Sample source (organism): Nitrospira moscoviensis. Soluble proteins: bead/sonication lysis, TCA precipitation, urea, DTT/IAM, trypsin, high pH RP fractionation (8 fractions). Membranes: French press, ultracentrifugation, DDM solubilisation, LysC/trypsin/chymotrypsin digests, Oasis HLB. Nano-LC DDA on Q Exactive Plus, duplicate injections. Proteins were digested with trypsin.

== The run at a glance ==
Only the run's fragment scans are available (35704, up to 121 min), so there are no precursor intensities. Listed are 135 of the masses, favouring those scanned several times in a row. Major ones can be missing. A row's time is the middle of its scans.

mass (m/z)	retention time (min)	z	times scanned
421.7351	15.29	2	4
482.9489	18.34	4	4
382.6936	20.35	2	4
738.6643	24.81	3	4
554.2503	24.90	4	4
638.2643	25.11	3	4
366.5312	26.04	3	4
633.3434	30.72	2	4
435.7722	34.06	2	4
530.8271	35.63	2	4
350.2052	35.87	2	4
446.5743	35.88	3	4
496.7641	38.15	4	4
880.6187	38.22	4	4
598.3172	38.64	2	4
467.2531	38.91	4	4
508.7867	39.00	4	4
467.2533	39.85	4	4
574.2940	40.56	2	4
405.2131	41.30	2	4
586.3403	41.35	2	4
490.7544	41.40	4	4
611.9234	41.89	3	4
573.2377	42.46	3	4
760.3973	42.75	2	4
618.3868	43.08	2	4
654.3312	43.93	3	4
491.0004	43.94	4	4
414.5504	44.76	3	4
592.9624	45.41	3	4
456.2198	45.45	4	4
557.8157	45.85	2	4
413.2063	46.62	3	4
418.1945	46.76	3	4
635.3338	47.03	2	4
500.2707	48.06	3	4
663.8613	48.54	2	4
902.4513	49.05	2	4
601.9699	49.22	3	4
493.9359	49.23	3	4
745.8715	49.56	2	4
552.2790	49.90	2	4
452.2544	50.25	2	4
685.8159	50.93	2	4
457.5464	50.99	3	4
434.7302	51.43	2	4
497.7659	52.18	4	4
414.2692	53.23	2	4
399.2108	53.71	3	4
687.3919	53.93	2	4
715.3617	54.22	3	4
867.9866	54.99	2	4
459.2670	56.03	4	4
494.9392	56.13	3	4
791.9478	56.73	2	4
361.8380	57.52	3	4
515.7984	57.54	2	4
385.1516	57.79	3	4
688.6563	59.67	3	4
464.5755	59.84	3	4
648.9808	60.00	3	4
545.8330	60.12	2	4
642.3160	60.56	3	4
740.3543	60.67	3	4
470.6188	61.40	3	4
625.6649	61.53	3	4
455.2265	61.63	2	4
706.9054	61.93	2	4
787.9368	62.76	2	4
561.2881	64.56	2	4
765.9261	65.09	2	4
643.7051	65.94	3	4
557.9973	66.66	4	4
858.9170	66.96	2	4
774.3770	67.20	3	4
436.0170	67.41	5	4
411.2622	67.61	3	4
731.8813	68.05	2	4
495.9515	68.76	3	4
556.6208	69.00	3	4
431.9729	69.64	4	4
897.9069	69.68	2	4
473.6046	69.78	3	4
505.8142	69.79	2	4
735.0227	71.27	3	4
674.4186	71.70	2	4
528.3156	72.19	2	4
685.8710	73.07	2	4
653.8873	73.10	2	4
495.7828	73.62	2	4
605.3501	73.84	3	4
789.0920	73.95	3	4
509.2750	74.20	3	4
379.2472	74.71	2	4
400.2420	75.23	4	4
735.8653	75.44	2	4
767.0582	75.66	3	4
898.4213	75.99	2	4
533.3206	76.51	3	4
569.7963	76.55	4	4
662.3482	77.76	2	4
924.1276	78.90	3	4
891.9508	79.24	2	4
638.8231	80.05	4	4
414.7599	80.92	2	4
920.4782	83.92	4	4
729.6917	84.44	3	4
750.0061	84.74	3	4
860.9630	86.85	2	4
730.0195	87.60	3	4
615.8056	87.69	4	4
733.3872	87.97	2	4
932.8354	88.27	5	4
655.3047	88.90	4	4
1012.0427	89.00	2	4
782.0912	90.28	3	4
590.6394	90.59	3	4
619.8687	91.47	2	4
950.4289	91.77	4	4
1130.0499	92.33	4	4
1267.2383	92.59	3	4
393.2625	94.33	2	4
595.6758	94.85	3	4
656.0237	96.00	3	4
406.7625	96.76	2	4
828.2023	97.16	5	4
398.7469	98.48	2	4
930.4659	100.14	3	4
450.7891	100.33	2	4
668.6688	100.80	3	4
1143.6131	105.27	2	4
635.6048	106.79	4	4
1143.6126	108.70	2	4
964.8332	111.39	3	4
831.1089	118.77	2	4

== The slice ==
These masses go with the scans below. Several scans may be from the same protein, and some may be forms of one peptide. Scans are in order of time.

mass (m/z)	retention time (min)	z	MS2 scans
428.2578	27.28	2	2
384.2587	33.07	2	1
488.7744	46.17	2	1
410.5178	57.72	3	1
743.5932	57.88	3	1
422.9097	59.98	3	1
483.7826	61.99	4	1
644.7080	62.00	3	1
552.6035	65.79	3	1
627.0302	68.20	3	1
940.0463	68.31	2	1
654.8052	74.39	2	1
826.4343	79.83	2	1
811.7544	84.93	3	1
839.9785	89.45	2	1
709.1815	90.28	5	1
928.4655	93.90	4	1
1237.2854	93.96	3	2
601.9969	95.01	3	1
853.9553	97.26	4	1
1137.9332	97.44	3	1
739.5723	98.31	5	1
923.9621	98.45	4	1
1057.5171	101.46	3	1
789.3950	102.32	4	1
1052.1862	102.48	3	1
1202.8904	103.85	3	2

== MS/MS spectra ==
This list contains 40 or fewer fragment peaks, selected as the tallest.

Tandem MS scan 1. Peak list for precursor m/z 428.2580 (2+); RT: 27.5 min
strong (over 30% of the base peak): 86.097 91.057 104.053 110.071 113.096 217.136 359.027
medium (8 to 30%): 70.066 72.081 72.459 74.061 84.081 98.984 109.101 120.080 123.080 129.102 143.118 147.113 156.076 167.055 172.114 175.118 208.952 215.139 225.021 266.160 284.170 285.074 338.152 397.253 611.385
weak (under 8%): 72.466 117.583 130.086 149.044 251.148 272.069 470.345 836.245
Interpretation: MLTLIHK
Certainty: highly likely, 95%
Source protein: Uncharacterized protein (NITMOv2_4848, A0A0K2GJU9)
Explained peaks:
m/z 74.061: imm(T)
m/z 84.081: imm(K-NH3)
m/z 86.097: imm(L/I)
m/z 104.053: imm(M)
m/z 110.071: imm(H)
m/z 129.102: y1-H2O
m/z 130.086: y1-NH3
m/z 147.113: y1
m/z 217.136: a2
m/z 266.160: y2-H2O
m/z 284.170: y2
m/z 397.253: y3
m/z 611.385: y5

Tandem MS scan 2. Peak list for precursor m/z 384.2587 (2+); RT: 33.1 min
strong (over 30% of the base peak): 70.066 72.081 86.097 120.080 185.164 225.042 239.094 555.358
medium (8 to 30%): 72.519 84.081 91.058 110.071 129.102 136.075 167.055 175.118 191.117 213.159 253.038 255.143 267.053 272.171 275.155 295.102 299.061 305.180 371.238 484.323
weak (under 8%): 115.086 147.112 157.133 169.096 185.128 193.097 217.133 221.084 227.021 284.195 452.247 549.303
Interpretation: LVAIVPR
Certainty: almost certain, 99%
Source protein: Hydrogenase maturation protein (hypE, A0A088NNR9)
Explained peaks:
m/z 70.066: imm(P)
m/z 72.081: imm(V)
m/z 86.097: imm(L/I)
m/z 157.133: int(AI-CO)
m/z 175.118: y1
m/z 185.128: int(AI)
m/z 185.164: a2
m/z 213.159: b2
m/z 255.143: y2-NH3
m/z 272.171: y2
m/z 284.195: b3
m/z 371.238: y3
m/z 484.323: y4
m/z 555.358: y5

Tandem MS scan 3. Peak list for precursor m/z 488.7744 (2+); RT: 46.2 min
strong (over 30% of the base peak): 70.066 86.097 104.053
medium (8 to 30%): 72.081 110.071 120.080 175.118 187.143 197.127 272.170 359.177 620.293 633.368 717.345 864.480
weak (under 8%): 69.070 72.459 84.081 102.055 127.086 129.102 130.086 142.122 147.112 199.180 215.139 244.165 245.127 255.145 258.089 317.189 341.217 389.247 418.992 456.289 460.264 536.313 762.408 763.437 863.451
Interpretation: ITEPFLTR
Certainty: almost certain, 99%
Source protein: Phenylalanine--tRNA ligase alpha subunit (pheS, A0A0K2G826)
Explained peaks:
m/z 70.066: imm(P)
m/z 86.097: imm(L/I)
m/z 102.055: imm(E)
m/z 120.080: imm(F)
m/z 175.118: y1
m/z 187.143: a2
m/z 197.127: b2-H2O
m/z 215.139: b2
m/z 245.127: int(PF)
m/z 317.189: y5 2+
m/z 389.247: y3
m/z 536.313: y4
m/z 633.368: y5
m/z 762.408: y6
m/z 863.451: y7

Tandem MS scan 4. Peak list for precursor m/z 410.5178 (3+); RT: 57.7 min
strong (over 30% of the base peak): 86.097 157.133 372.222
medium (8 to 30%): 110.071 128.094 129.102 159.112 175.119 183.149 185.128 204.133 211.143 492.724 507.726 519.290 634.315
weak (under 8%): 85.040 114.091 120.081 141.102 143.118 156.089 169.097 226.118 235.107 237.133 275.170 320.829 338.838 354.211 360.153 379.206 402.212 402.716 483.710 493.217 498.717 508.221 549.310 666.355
Interpretation: LMSMGFQEMR
Certainty: about even, 60%
Source protein: Phenylalanine--tRNA ligase alpha subunit (pheS, A0A0K2G826), if the peptide is right
Explained peaks:
m/z 86.097: imm(L/I)
m/z 120.081: imm(F)
m/z 175.119: y1
m/z 493.217: y8 2+

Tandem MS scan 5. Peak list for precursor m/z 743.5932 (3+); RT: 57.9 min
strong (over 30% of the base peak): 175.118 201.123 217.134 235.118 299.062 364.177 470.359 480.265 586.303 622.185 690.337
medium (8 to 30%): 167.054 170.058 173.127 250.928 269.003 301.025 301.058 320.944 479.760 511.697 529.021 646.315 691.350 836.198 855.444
Interpretation: no confident match

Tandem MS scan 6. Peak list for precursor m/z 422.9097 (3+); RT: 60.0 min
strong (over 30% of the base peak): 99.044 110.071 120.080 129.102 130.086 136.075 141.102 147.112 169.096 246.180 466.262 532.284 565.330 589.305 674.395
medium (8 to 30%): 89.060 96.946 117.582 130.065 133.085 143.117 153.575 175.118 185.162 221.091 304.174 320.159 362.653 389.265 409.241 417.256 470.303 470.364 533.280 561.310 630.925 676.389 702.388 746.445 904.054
Interpretation: unknown

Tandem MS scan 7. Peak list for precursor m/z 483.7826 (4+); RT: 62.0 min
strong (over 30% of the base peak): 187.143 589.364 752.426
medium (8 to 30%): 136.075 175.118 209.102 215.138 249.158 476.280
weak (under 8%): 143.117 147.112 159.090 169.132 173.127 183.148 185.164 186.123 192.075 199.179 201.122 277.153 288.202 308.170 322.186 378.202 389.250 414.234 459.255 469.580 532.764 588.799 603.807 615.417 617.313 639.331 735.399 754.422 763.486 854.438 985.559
Interpretation: LIAHVIGKDPDTDLALLK
Certainty: about even, 60%
Source protein: Putative periplasmic serine endoprotease DegP-like (NITMOv2_2058, A0A0K2GC01), if the peptide is right
Explained peaks:
m/z 147.112: y1
m/z 187.143: y3 2+
m/z 199.179: a2
m/z 308.170: int(AHV)
m/z 322.186: int(IAH)
m/z 414.234: int(IGKD)
m/z 985.559: y9

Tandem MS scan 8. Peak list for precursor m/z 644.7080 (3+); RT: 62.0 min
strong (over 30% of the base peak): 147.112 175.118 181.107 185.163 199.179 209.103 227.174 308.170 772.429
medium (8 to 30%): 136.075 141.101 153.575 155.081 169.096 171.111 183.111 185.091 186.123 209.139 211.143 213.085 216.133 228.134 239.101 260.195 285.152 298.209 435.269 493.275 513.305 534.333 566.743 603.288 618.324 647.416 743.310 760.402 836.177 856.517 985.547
Interpretation: LIAHVIGKDPDTDLALLK
Certainty: highly likely, 90%
Source protein: Putative periplasmic serine endoprotease DegP-like (NITMOv2_2058, A0A0K2GC01)
Explained peaks:
m/z 147.112: y1
m/z 199.179: a2
m/z 227.174: b2
m/z 260.195: y2
m/z 298.209: b3
m/z 308.170: int(AHV)
m/z 435.269: b4
m/z 493.275: y9 2+
m/z 534.333: b5
m/z 647.416: b6
m/z 985.547: y9

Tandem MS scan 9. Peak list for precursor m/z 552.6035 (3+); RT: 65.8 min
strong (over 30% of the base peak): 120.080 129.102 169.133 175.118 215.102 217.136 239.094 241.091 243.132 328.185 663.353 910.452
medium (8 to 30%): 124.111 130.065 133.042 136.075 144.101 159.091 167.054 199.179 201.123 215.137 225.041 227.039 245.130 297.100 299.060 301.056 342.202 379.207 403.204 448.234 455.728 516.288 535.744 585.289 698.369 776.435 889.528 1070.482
Interpretation: LMLEVC(cam)PDIHC(cam)LR
Certainty: almost certain, 99%
Source protein: Hydrogenase maturation protein (hypE, A0A088NNR9)
Explained peaks:
m/z 133.042: imm(C(cam))
m/z 175.118: y1
m/z 217.136: a2
m/z 245.130: b2
m/z 342.202: int(LEV)
m/z 448.234: y3
m/z 455.728: y7 2+
m/z 535.744: y8 2+
m/z 585.289: y4
m/z 698.369: y5
m/z 910.452: y7
m/z 1070.482: y8

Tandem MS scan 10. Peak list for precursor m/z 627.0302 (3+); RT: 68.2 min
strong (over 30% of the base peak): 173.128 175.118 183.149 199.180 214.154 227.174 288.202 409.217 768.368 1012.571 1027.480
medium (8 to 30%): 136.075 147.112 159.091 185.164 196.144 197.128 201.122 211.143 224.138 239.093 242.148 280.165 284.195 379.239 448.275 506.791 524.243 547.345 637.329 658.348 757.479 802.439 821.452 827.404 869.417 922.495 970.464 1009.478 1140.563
Interpretation: SLIAVHAETVTPIVSLTK
Certainty: highly likely, 90%
Source protein: Phenylalanine--tRNA ligase alpha subunit (pheS, A0A0K2G826)
Explained peaks:
m/z 147.112: y1
m/z 173.128: a2
m/z 201.122: b2
m/z 379.239: y7 2+
m/z 448.275: y4
m/z 547.345: y5
m/z 757.479: y7
m/z 821.452: b8
m/z 922.495: b9

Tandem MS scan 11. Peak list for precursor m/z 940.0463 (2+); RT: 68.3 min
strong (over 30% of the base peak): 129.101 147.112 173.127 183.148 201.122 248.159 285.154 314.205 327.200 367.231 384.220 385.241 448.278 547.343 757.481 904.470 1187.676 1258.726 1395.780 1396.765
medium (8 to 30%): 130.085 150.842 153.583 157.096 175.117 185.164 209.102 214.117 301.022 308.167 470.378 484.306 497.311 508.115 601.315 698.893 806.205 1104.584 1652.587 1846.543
Same neutral mass as scan 10, in a different charge state and at about the same time. Shared peaks include scan 10's b2, y1, y4, y5 and y7.
Interpretation: SLIAVHAETVTPIVSLTK
Certainty: almost certain, 99%
Source protein: Phenylalanine--tRNA ligase alpha subunit (pheS, A0A0K2G826)
Explained peaks:
m/z 129.101: y1-H2O
m/z 130.085: y1-NH3
m/z 147.112: y1
m/z 173.127: a2
m/z 201.122: b2
m/z 209.102: int(HA)
m/z 248.159: y2
m/z 308.167: int(AVH)
m/z 314.205: b3
m/z 367.231: b4-H2O
m/z 385.241: b4
m/z 448.278: y4
m/z 484.306: b5
m/z 547.343: y5
m/z 757.481: y7
m/z 904.470: b9-H2O
m/z 1104.584: b11-H2O
m/z 1187.676: y11
m/z 1258.726: y12
m/z 1395.780: y13

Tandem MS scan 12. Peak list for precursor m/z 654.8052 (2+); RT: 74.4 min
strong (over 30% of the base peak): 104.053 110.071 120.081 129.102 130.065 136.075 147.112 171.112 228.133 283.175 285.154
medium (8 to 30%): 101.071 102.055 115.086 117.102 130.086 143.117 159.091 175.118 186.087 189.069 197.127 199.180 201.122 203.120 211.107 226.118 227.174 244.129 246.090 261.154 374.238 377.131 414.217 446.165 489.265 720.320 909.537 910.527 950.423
Interpretation: none found

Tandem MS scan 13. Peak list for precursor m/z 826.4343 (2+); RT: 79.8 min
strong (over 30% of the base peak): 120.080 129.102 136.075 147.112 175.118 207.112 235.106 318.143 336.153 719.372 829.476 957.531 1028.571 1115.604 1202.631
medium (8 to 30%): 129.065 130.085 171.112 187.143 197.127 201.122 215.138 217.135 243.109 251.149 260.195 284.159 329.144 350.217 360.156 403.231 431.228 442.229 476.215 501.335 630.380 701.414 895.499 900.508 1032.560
Interpretation: SFTLSSAGAGAAEQLLK isolated at M+1
Certainty: almost certain, 99%
Source protein: Phenylalanine--tRNA ligase alpha subunit (pheS, A0A0K2G826)
Explained peaks:
m/z 120.080: imm(F)
m/z 129.065: int(AG)
m/z 129.102: y1-H2O
m/z 130.085: y1-NH3
m/z 147.112: y1
m/z 187.143: int(TL-CO)
m/z 197.127: int(TL-H2O)
m/z 201.122: int(LS)
m/z 207.112: a2
m/z 215.138: int(TL)
m/z 235.106: b2
m/z 260.195: y2
m/z 318.143: b3-H2O
m/z 329.144: int(AEQ)
m/z 336.153: b3
m/z 431.228: b4-H2O
m/z 442.229: int(AEQL)
m/z 501.335: y4
m/z 630.380: y5
m/z 701.414: y6
m/z 829.476: y8
m/z 900.508: y9
m/z 957.531: y10
m/z 1028.571: y11
m/z 1115.604: y12
m/z 1202.631: y13

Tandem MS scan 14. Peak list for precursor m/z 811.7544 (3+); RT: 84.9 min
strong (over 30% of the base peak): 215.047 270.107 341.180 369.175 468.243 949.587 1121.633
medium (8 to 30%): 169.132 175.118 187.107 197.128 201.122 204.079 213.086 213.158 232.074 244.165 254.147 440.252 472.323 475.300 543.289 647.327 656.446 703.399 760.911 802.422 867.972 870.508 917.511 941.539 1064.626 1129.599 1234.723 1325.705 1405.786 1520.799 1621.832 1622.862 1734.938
Interpretation: AC(cam)PGDVVITN(deam)GNIGDHGVAILLAR
Certainty: almost certain, 98%
Source protein: Hydrogenase maturation protein (hypE, A0A088NNR9)
Explained peaks:
m/z 175.118: y1
m/z 204.079: a2
m/z 213.158: int(VI)
m/z 232.074: b2
m/z 270.107: int(PGD)
m/z 369.175: int(PGDV)
m/z 468.243: int(PGDVV)
m/z 472.323: y4
m/z 475.300: y9 2+
m/z 656.446: y6
m/z 703.399: y14 2+
m/z 760.911: y15 2+
m/z 802.422: y16-H2O 2+
m/z 867.972: y17 2+
m/z 917.511: y18 2+
m/z 949.587: y9
m/z 1064.626: y10
m/z 1121.633: y11
m/z 1234.723: y12
m/z 1405.786: y14
m/z 1520.799: y15
m/z 1734.938: y17

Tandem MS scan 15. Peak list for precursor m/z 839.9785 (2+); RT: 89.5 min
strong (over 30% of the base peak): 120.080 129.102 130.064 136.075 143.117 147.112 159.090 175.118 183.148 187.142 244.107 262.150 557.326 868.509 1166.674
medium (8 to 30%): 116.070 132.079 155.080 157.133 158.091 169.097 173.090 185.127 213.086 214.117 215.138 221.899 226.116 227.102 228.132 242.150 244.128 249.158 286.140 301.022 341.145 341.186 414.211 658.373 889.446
Interpretation: GWLGVGIQPLTPELAK
Certainty: highly likely, 90%
Source protein: Putative periplasmic serine endoprotease DegP-like (NITMOv2_2058, A0A0K2GC01)
Explained peaks:
m/z 129.102: y1-H2O
m/z 147.112: y1
m/z 159.090: imm(W)
m/z 214.117: int(GVG)
m/z 244.107: b2
m/z 414.211: b4
m/z 557.326: y5
m/z 658.373: y6
m/z 868.509: y8
m/z 1166.674: y11

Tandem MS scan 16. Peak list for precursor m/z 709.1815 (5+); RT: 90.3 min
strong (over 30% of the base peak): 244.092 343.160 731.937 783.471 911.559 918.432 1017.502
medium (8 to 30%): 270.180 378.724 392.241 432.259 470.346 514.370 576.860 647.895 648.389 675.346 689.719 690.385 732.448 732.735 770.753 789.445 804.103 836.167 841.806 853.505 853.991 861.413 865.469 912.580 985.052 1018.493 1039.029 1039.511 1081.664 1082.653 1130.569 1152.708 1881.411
Interpretation: KFGVNEGEGVLVNEVFDKDPAAAAGIKPGDIIIR isolated at M+3
Certainty: more likely than not, 80%
Competing matches: KFGVNEGEGVLVN(deam)EVFDKDPAAAAGIKPGDIIIR isolated at M+2 (less likely, 15%)
The 1 Da shift has two readings: isotope or deamidation.
Source protein: Putative periplasmic serine endoprotease DegP-like (NITMOv2_2058, A0A0K2GC01)
Explained peaks for the leading candidate:
m/z 244.092: int(NE)
m/z 270.180: int(GVL)
m/z 343.160: int(VNE)
m/z 392.241: y7 2+
m/z 432.259: b4
m/z 514.370: y4
m/z 576.860: y11 2+
m/z 647.895: y13 2+
m/z 675.346: b6
m/z 689.719: y20 3+
m/z 731.937: y15 2+
m/z 732.735: y21 3+
m/z 770.753: y22 3+
m/z 783.471: y7
m/z 789.445: y16 2+
m/z 853.505: y17 2+
m/z 861.413: b8
m/z 911.559: y8
m/z 918.432: b9
m/z 1017.502: b10
m/z 1039.029: b19 2+
m/z 1081.664: y10
m/z 1130.569: b11
m/z 1152.708: y11

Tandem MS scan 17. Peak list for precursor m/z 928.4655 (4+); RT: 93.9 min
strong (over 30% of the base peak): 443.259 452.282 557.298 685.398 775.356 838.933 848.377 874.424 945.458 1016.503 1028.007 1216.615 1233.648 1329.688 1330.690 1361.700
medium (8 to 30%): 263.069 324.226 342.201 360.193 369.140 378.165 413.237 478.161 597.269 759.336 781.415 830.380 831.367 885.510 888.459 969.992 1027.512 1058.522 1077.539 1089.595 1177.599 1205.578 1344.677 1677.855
Interpretation: VIM(ox)DSQSAPLLQGAEVDYVDSLQGSGFSIKNPQAK isolated at M+2
Certainty: highly likely, 90%
Source protein: Iron-sulfur cluster insertion protein ErpA 2 (erpA, A0A0K2GHP6)
Explained peaks:
m/z 263.069: int(M(ox)D)
m/z 324.226: int(PLL)
m/z 360.193: b3
m/z 378.165: int(VDY)
m/z 443.259: y4
m/z 452.282: int(PLLQ)
m/z 478.161: int(M(ox)DSQ)
m/z 557.298: y5
m/z 685.398: y6
m/z 759.336: b7-H2O
m/z 781.415: y15 2+
m/z 830.380: b8-H2O
m/z 831.367: b8-NH3
m/z 838.933: y16 2+
m/z 848.377: b8
m/z 885.510: y8
m/z 888.459: y17 2+
m/z 969.992: y18 2+
m/z 1027.512: y19 2+
m/z 1028.007: y19 2+ M+1
m/z 1058.522: b10
m/z 1089.595: y10
m/z 1205.578: y23 2+
m/z 1216.615: y12-NH3
m/z 1233.648: y12
m/z 1344.677: y13-NH3
m/z 1361.700: y13

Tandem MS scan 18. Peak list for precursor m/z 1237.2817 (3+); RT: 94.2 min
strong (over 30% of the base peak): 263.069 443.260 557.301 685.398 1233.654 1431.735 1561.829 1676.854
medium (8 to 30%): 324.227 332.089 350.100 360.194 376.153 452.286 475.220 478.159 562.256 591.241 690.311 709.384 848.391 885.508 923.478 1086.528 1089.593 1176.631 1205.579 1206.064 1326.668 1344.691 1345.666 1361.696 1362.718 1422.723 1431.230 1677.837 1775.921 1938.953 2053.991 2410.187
Interpretation: VIM(ox)DSQSAPLLQGAEVDYVDSLQGSGFSIKNPQAK isolated at M+1
Certainty: highly likely, 95%
Source protein: Iron-sulfur cluster insertion protein ErpA 2 (erpA, A0A0K2GHP6)
Explained peaks:
m/z 263.069: int(M(ox)D)
m/z 324.227: int(PLL)
m/z 332.089: int(M(ox)DS-H2O)
m/z 350.100: int(M(ox)DS)
m/z 360.194: b3
m/z 376.153: int(IM(ox)D)
m/z 443.260: y4
m/z 452.286: int(PLLQ)
m/z 475.220: b4
m/z 478.159: int(M(ox)DSQ)
m/z 557.301: y5
m/z 562.256: b5
m/z 685.398: y6
m/z 690.311: b6
m/z 885.508: y8
m/z 1089.593: y10
m/z 1176.631: y11
m/z 1233.654: y12
m/z 1344.691: y13-NH3
m/z 1422.723: y27-NH3 2+
m/z 1431.230: y27 2+
m/z 1431.735: y27 2+ M+1
m/z 1561.829: y15
m/z 1676.854: y16
m/z 1775.921: y17
m/z 2053.991: y19
m/z 2410.187: y23

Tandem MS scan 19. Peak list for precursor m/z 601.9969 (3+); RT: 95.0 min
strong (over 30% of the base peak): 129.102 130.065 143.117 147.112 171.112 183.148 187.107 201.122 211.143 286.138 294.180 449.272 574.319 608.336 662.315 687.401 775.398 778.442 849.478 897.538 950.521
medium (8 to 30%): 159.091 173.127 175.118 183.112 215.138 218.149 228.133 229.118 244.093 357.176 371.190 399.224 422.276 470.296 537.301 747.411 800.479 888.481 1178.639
Interpretation: LGLDVQDLTAGLADKFK
Certainty: almost certain, 99%
Source protein: Putative periplasmic serine endoprotease DegP-like (NITMOv2_2058, A0A0K2GC01)
Explained peaks:
m/z 129.102: y1-H2O
m/z 143.117: a2
m/z 147.112: y1
m/z 171.112: b2
m/z 286.138: int(GLD)
m/z 294.180: y2
m/z 357.176: int(QDL)
m/z 399.224: b4
m/z 422.276: y3
m/z 537.301: y4
m/z 608.336: y5
m/z 778.442: y7
m/z 849.478: y8
m/z 950.521: y9
m/z 1178.639: y11

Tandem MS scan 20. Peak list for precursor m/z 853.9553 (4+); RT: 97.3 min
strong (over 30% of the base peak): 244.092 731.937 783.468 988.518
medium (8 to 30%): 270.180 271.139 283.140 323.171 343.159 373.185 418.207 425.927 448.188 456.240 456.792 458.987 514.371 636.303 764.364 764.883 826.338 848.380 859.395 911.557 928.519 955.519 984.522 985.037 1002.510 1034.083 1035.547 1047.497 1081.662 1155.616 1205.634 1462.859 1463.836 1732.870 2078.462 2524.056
Interpretation: FGVNEGEGVLVNEVFDKDPAAAAGIKPGDIIIR isolated at M+2
Certainty: highly likely, 90%
Source protein: Putative periplasmic serine endoprotease DegP-like (NITMOv2_2058, A0A0K2GC01)
Explained peaks:
m/z 244.092: int(GEG)
m/z 270.180: int(GVL)
m/z 271.139: int(GVN)
m/z 343.159: int(VNE)
m/z 418.207: b4
m/z 456.240: int(LVNE)
m/z 514.371: y4
m/z 731.937: y15 2+
m/z 783.468: y7
m/z 911.557: y8
m/z 955.519: y28 3+
m/z 1034.083: y20 2+
m/z 1081.662: y10
m/z 1155.616: y22 2+
m/z 1462.859: y15

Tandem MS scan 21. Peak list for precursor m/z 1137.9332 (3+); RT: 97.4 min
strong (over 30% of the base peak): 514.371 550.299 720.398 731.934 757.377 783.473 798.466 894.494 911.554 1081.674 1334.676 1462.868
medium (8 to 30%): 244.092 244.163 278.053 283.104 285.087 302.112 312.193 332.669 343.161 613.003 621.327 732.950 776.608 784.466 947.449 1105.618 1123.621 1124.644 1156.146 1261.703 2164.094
Interpretation: FGVNEGEGVLVNEVFDKDPAAAAGIKPGDIIIR isolated at M+1
Certainty: about even, 60%
Source protein: Putative periplasmic serine endoprotease DegP-like (NITMOv2_2058, A0A0K2GC01), if the peptide is right
Explained peaks:
m/z 244.092: int(GEG)
m/z 343.161: int(VNE)
m/z 514.371: y4
m/z 731.934: y15 2+
m/z 783.473: y7
m/z 1081.674: y10
m/z 1261.703: y24 2+
m/z 1462.868: y15

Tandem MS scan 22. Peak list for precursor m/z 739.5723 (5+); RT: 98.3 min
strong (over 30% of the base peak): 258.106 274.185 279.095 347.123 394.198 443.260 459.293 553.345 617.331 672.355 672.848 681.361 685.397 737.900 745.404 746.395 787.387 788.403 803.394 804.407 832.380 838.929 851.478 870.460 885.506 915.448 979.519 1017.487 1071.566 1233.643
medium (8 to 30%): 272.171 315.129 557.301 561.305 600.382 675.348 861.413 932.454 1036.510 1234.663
Interpretation: VIMDSQSAPLLQGAEVDYVDSLQGSGFSIKNPQAK isolated at M+1
Certainty: highly likely, 90%
Source protein: Iron-sulfur cluster insertion protein ErpA 2 (erpA, A0A0K2GHP6)
Explained peaks:
m/z 258.106: int(GAE)
m/z 443.260: y4
m/z 557.301: y5
m/z 617.331: y12 2+
m/z 672.355: y13-H2O 2+
m/z 672.848: y13-NH3 2+
m/z 681.361: y13 2+
m/z 685.397: y6
m/z 737.900: y14 2+
m/z 832.380: b8
m/z 838.929: y16 2+
m/z 885.506: y8
m/z 1233.643: y12

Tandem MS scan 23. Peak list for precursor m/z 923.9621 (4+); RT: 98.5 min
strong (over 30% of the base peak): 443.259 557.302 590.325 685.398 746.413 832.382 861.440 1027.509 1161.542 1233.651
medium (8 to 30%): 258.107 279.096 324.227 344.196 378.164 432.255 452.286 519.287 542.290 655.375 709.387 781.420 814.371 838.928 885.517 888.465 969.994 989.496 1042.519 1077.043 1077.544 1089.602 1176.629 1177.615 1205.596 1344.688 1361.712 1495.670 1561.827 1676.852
Interpretation: VIMDSQSAPLLQGAEVDYVDSLQGSGFSIKNPQAK
Certainty: almost certain, 99%
Source protein: Iron-sulfur cluster insertion protein ErpA 2 (erpA, A0A0K2GHP6)
Explained peaks:
m/z 258.107: int(GAE)
m/z 279.096: int(DY)
m/z 324.227: int(PLL)
m/z 344.196: b3
m/z 378.164: int(VDY)
m/z 443.259: y4
m/z 452.286: int(PLLQ)
m/z 557.302: y5
m/z 685.398: y6
m/z 781.420: y15 2+
m/z 814.371: b8-H2O
m/z 832.382: b8
m/z 838.928: y16 2+
m/z 885.517: y8
m/z 888.465: y17 2+
m/z 969.994: y18 2+
m/z 1027.509: y19 2+
m/z 1042.519: b10
m/z 1077.043: y20 2+
m/z 1077.544: y20 2+ M+1
m/z 1089.602: y10
m/z 1176.629: y11
m/z 1205.596: y23 2+
m/z 1233.651: y12
m/z 1344.688: y13-NH3
m/z 1361.712: y13
m/z 1561.827: y15
m/z 1676.852: y16

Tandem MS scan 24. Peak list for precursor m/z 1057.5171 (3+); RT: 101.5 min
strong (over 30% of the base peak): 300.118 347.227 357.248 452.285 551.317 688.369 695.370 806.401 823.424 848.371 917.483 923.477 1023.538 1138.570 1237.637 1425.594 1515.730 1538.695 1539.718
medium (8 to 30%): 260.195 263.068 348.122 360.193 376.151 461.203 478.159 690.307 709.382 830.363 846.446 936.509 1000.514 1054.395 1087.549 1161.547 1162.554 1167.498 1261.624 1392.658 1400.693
Interpretation: VIM(ox)DSQSAPLLQGAEVDYVDSLQGSGFSIK
Certainty: highly likely, 90%
Source protein: Iron-sulfur cluster insertion protein ErpA 2 (erpA, A0A0K2GHP6)
Explained peaks:
m/z 260.195: y2
m/z 263.068: int(M(ox)D)
m/z 347.227: y3
m/z 360.193: b3
m/z 376.151: int(IM(ox)D)
m/z 452.285: int(PLLQ)
m/z 478.159: int(M(ox)DSQ)
m/z 551.317: y5
m/z 690.307: b6
m/z 695.370: y7
m/z 806.401: y8-NH3
m/z 823.424: y8
m/z 830.363: b8-H2O
m/z 848.371: b8
m/z 936.509: y9
m/z 1023.538: y10
m/z 1138.570: y11
m/z 1237.637: y12
m/z 1400.693: y13
m/z 1515.730: y14
m/z 1539.718: b15-NH3

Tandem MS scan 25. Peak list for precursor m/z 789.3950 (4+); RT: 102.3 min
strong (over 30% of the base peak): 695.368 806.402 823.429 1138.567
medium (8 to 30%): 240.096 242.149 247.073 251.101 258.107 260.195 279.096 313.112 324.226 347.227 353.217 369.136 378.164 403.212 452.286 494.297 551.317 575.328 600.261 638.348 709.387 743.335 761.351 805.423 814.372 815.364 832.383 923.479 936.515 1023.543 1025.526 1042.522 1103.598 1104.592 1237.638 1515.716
Compared with scan 24, the neutral mass is about 15.98 Da lighter. The peaks in common include scan 24's y5, y7, y8, y9, y10, y11, y12 and y14. Shifted by that mass: scan 24's b8 to 832.383.
Interpretation: VIMDSQSAPLLQGAEVDYVDSLQGSGFSIK
Certainty: almost certain, 99%
Source protein: Iron-sulfur cluster insertion protein ErpA 2 (erpA, A0A0K2GHP6)
Explained peaks:
m/z 240.096: int(GAE-H2O)
m/z 242.149: int(LQ)
m/z 247.073: int(MD)
m/z 251.101: int(DY-CO)
m/z 258.107: int(GAE)
m/z 260.195: y2
m/z 279.096: int(DY)
m/z 324.226: int(PLL)
m/z 347.227: y3
m/z 378.164: int(VDY)
m/z 403.212: y8-H2O 2+
m/z 452.286: int(PLLQ)
m/z 494.297: y4
m/z 551.317: y5
m/z 638.348: y6
m/z 695.368: y7
m/z 743.335: b7-H2O
m/z 761.351: b7
m/z 805.423: y8-H2O
m/z 806.402: y8-NH3
m/z 814.372: b8-H2O
m/z 815.364: b8-NH3
m/z 823.429: y8
m/z 832.383: b8
m/z 936.515: y9
m/z 1023.543: y10
m/z 1042.522: b10
m/z 1138.567: y11
m/z 1237.638: y12
m/z 1515.716: y14

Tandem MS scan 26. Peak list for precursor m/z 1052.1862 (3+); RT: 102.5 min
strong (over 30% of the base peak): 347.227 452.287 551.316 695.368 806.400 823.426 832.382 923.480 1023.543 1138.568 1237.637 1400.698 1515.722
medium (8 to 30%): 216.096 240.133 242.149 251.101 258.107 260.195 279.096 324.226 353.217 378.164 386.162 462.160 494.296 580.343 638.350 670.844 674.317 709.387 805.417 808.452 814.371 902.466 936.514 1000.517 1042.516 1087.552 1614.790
Same neutral mass as scan 25, in a different charge state and at about the same time. Shared peaks include that scan's y6, y7, y8, y9, y10, y11, y12 and y14.
Interpretation: VIMDSQSAPLLQGAEVDYVDSLQGSGFSIK
Certainty: almost certain, 99%
Source protein: Iron-sulfur cluster insertion protein ErpA 2 (erpA, A0A0K2GHP6)
Explained peaks:
m/z 216.096: int(SQ)
m/z 242.149: int(LQ)
m/z 251.101: int(DY-CO)
m/z 258.107: int(GAE)
m/z 260.195: y2
m/z 279.096: int(DY)
m/z 324.226: int(PLL)
m/z 347.227: y3
m/z 378.164: int(VDY)
m/z 386.162: int(QGAE)
m/z 452.287: int(PLLQ)
m/z 462.160: int(MDSQ)
m/z 494.296: y4
m/z 551.316: y5
m/z 580.343: int(PLLQGA)
m/z 638.350: y6
m/z 674.317: b6
m/z 695.368: y7
m/z 805.417: y8-H2O
m/z 806.400: y8-NH3
m/z 814.371: b8-H2O
m/z 823.426: y8
m/z 832.382: b8
m/z 936.514: y9
m/z 1023.543: y10
m/z 1042.516: b10
m/z 1138.568: y11
m/z 1237.637: y12
m/z 1400.698: y13
m/z 1515.722: y14
m/z 1614.790: y15

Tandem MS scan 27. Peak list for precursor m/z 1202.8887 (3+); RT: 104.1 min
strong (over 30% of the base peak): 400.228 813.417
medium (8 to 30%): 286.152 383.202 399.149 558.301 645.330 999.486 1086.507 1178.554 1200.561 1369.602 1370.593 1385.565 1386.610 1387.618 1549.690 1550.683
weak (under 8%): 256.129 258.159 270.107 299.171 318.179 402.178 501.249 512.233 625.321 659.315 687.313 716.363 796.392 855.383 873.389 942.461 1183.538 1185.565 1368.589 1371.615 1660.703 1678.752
Interpretation: no peptide assigned

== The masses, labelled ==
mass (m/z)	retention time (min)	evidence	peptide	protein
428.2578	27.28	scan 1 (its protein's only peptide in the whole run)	MLTLIHK	Uncharacterized protein (A0A0K2GJU9) (rests on one peptide)
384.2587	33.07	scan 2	LVAIVPR	hypE
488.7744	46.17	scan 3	ITEPFLTR	pheS
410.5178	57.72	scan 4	LMSMGFQEMR (uncertain)	pheS, if the peptide is right
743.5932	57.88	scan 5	unknown	-
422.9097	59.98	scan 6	unknown	-
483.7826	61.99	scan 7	LIAHVIGKDPDTDLALLK (uncertain)	Putative periplasmic serine endoprotease DegP-like (A0A0K2GC01), if the peptide is right
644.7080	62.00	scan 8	LIAHVIGKDPDTDLALLK	Putative periplasmic serine endoprotease DegP-like (A0A0K2GC01)
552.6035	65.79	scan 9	LMLEVC(cam)PDIHC(cam)LR	hypE
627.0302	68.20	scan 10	SLIAVHAETVTPIVSLTK	pheS
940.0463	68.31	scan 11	SLIAVHAETVTPIVSLTK	pheS
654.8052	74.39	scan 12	unknown	-
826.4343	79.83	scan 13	SFTLSSAGAGAAEQLLK isolated at M+1	pheS
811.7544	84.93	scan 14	AC(cam)PGDVVITN(deam)GNIGDHGVAILLAR	hypE
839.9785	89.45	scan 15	GWLGVGIQPLTPELAK	Putative periplasmic serine endoprotease DegP-like (A0A0K2GC01)
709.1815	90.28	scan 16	KFGVNEGEGVLVNEVFDKDPAAAAGIKPGDIIIR isolated at M+3 (uncertain)	Putative periplasmic serine endoprotease DegP-like (A0A0K2GC01)
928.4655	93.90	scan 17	VIM(ox)DSQSAPLLQGAEVDYVDSLQGSGFSIKNPQAK isolated at M+2	erpA
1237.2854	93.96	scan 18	VIM(ox)DSQSAPLLQGAEVDYVDSLQGSGFSIKNPQAK isolated at M+1	erpA
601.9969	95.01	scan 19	LGLDVQDLTAGLADKFK	Putative periplasmic serine endoprotease DegP-like (A0A0K2GC01)
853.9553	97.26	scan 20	FGVNEGEGVLVNEVFDKDPAAAAGIKPGDIIIR isolated at M+2	Putative periplasmic serine endoprotease DegP-like (A0A0K2GC01)
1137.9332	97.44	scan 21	FGVNEGEGVLVNEVFDKDPAAAAGIKPGDIIIR isolated at M+1 (uncertain)	Putative periplasmic serine endoprotease DegP-like (A0A0K2GC01), if the peptide is right
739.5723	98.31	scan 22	VIMDSQSAPLLQGAEVDYVDSLQGSGFSIKNPQAK isolated at M+1	erpA
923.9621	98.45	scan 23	VIMDSQSAPLLQGAEVDYVDSLQGSGFSIKNPQAK	erpA
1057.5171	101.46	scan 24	VIM(ox)DSQSAPLLQGAEVDYVDSLQGSGFSIK	erpA
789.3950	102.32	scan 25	VIMDSQSAPLLQGAEVDYVDSLQGSGFSIK	erpA
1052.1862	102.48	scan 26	VIMDSQSAPLLQGAEVDYVDSLQGSGFSIK	erpA
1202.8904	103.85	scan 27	unknown	-

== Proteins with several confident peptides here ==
- Scans 2, 9 and 14: 3 peptides of Hydrogenase maturation protein (hypE, A0A088NNR9). These scans cover residues 191-214, 236-248 and 303-309 of its 366 residues.
- Scans 3, 10, 11 and 13: 3 peptides of Phenylalanine--tRNA ligase alpha subunit (pheS, A0A0K2G826). These scans cover residues 57-74, 201-217 and 322-329 of its 521 residues. Scan 4 may belong here too.
- Scans 8, 15, 16, 19 and 20: 5 peptides of Putative periplasmic serine endoprotease DegP-like (NITMOv2_2058, A0A0K2GC01). These scans cover residues 123-140, 260-309 and 372-388 of its 463 residues. Scans 7 and 21 may belong here too.
- Scans 17, 18, 22, 23, 24, 25 and 26: 2 peptides of Iron-sulfur cluster insertion protein ErpA 2 (erpA, A0A0K2GHP6). These scans cover residues 61-95 of its 106 residues.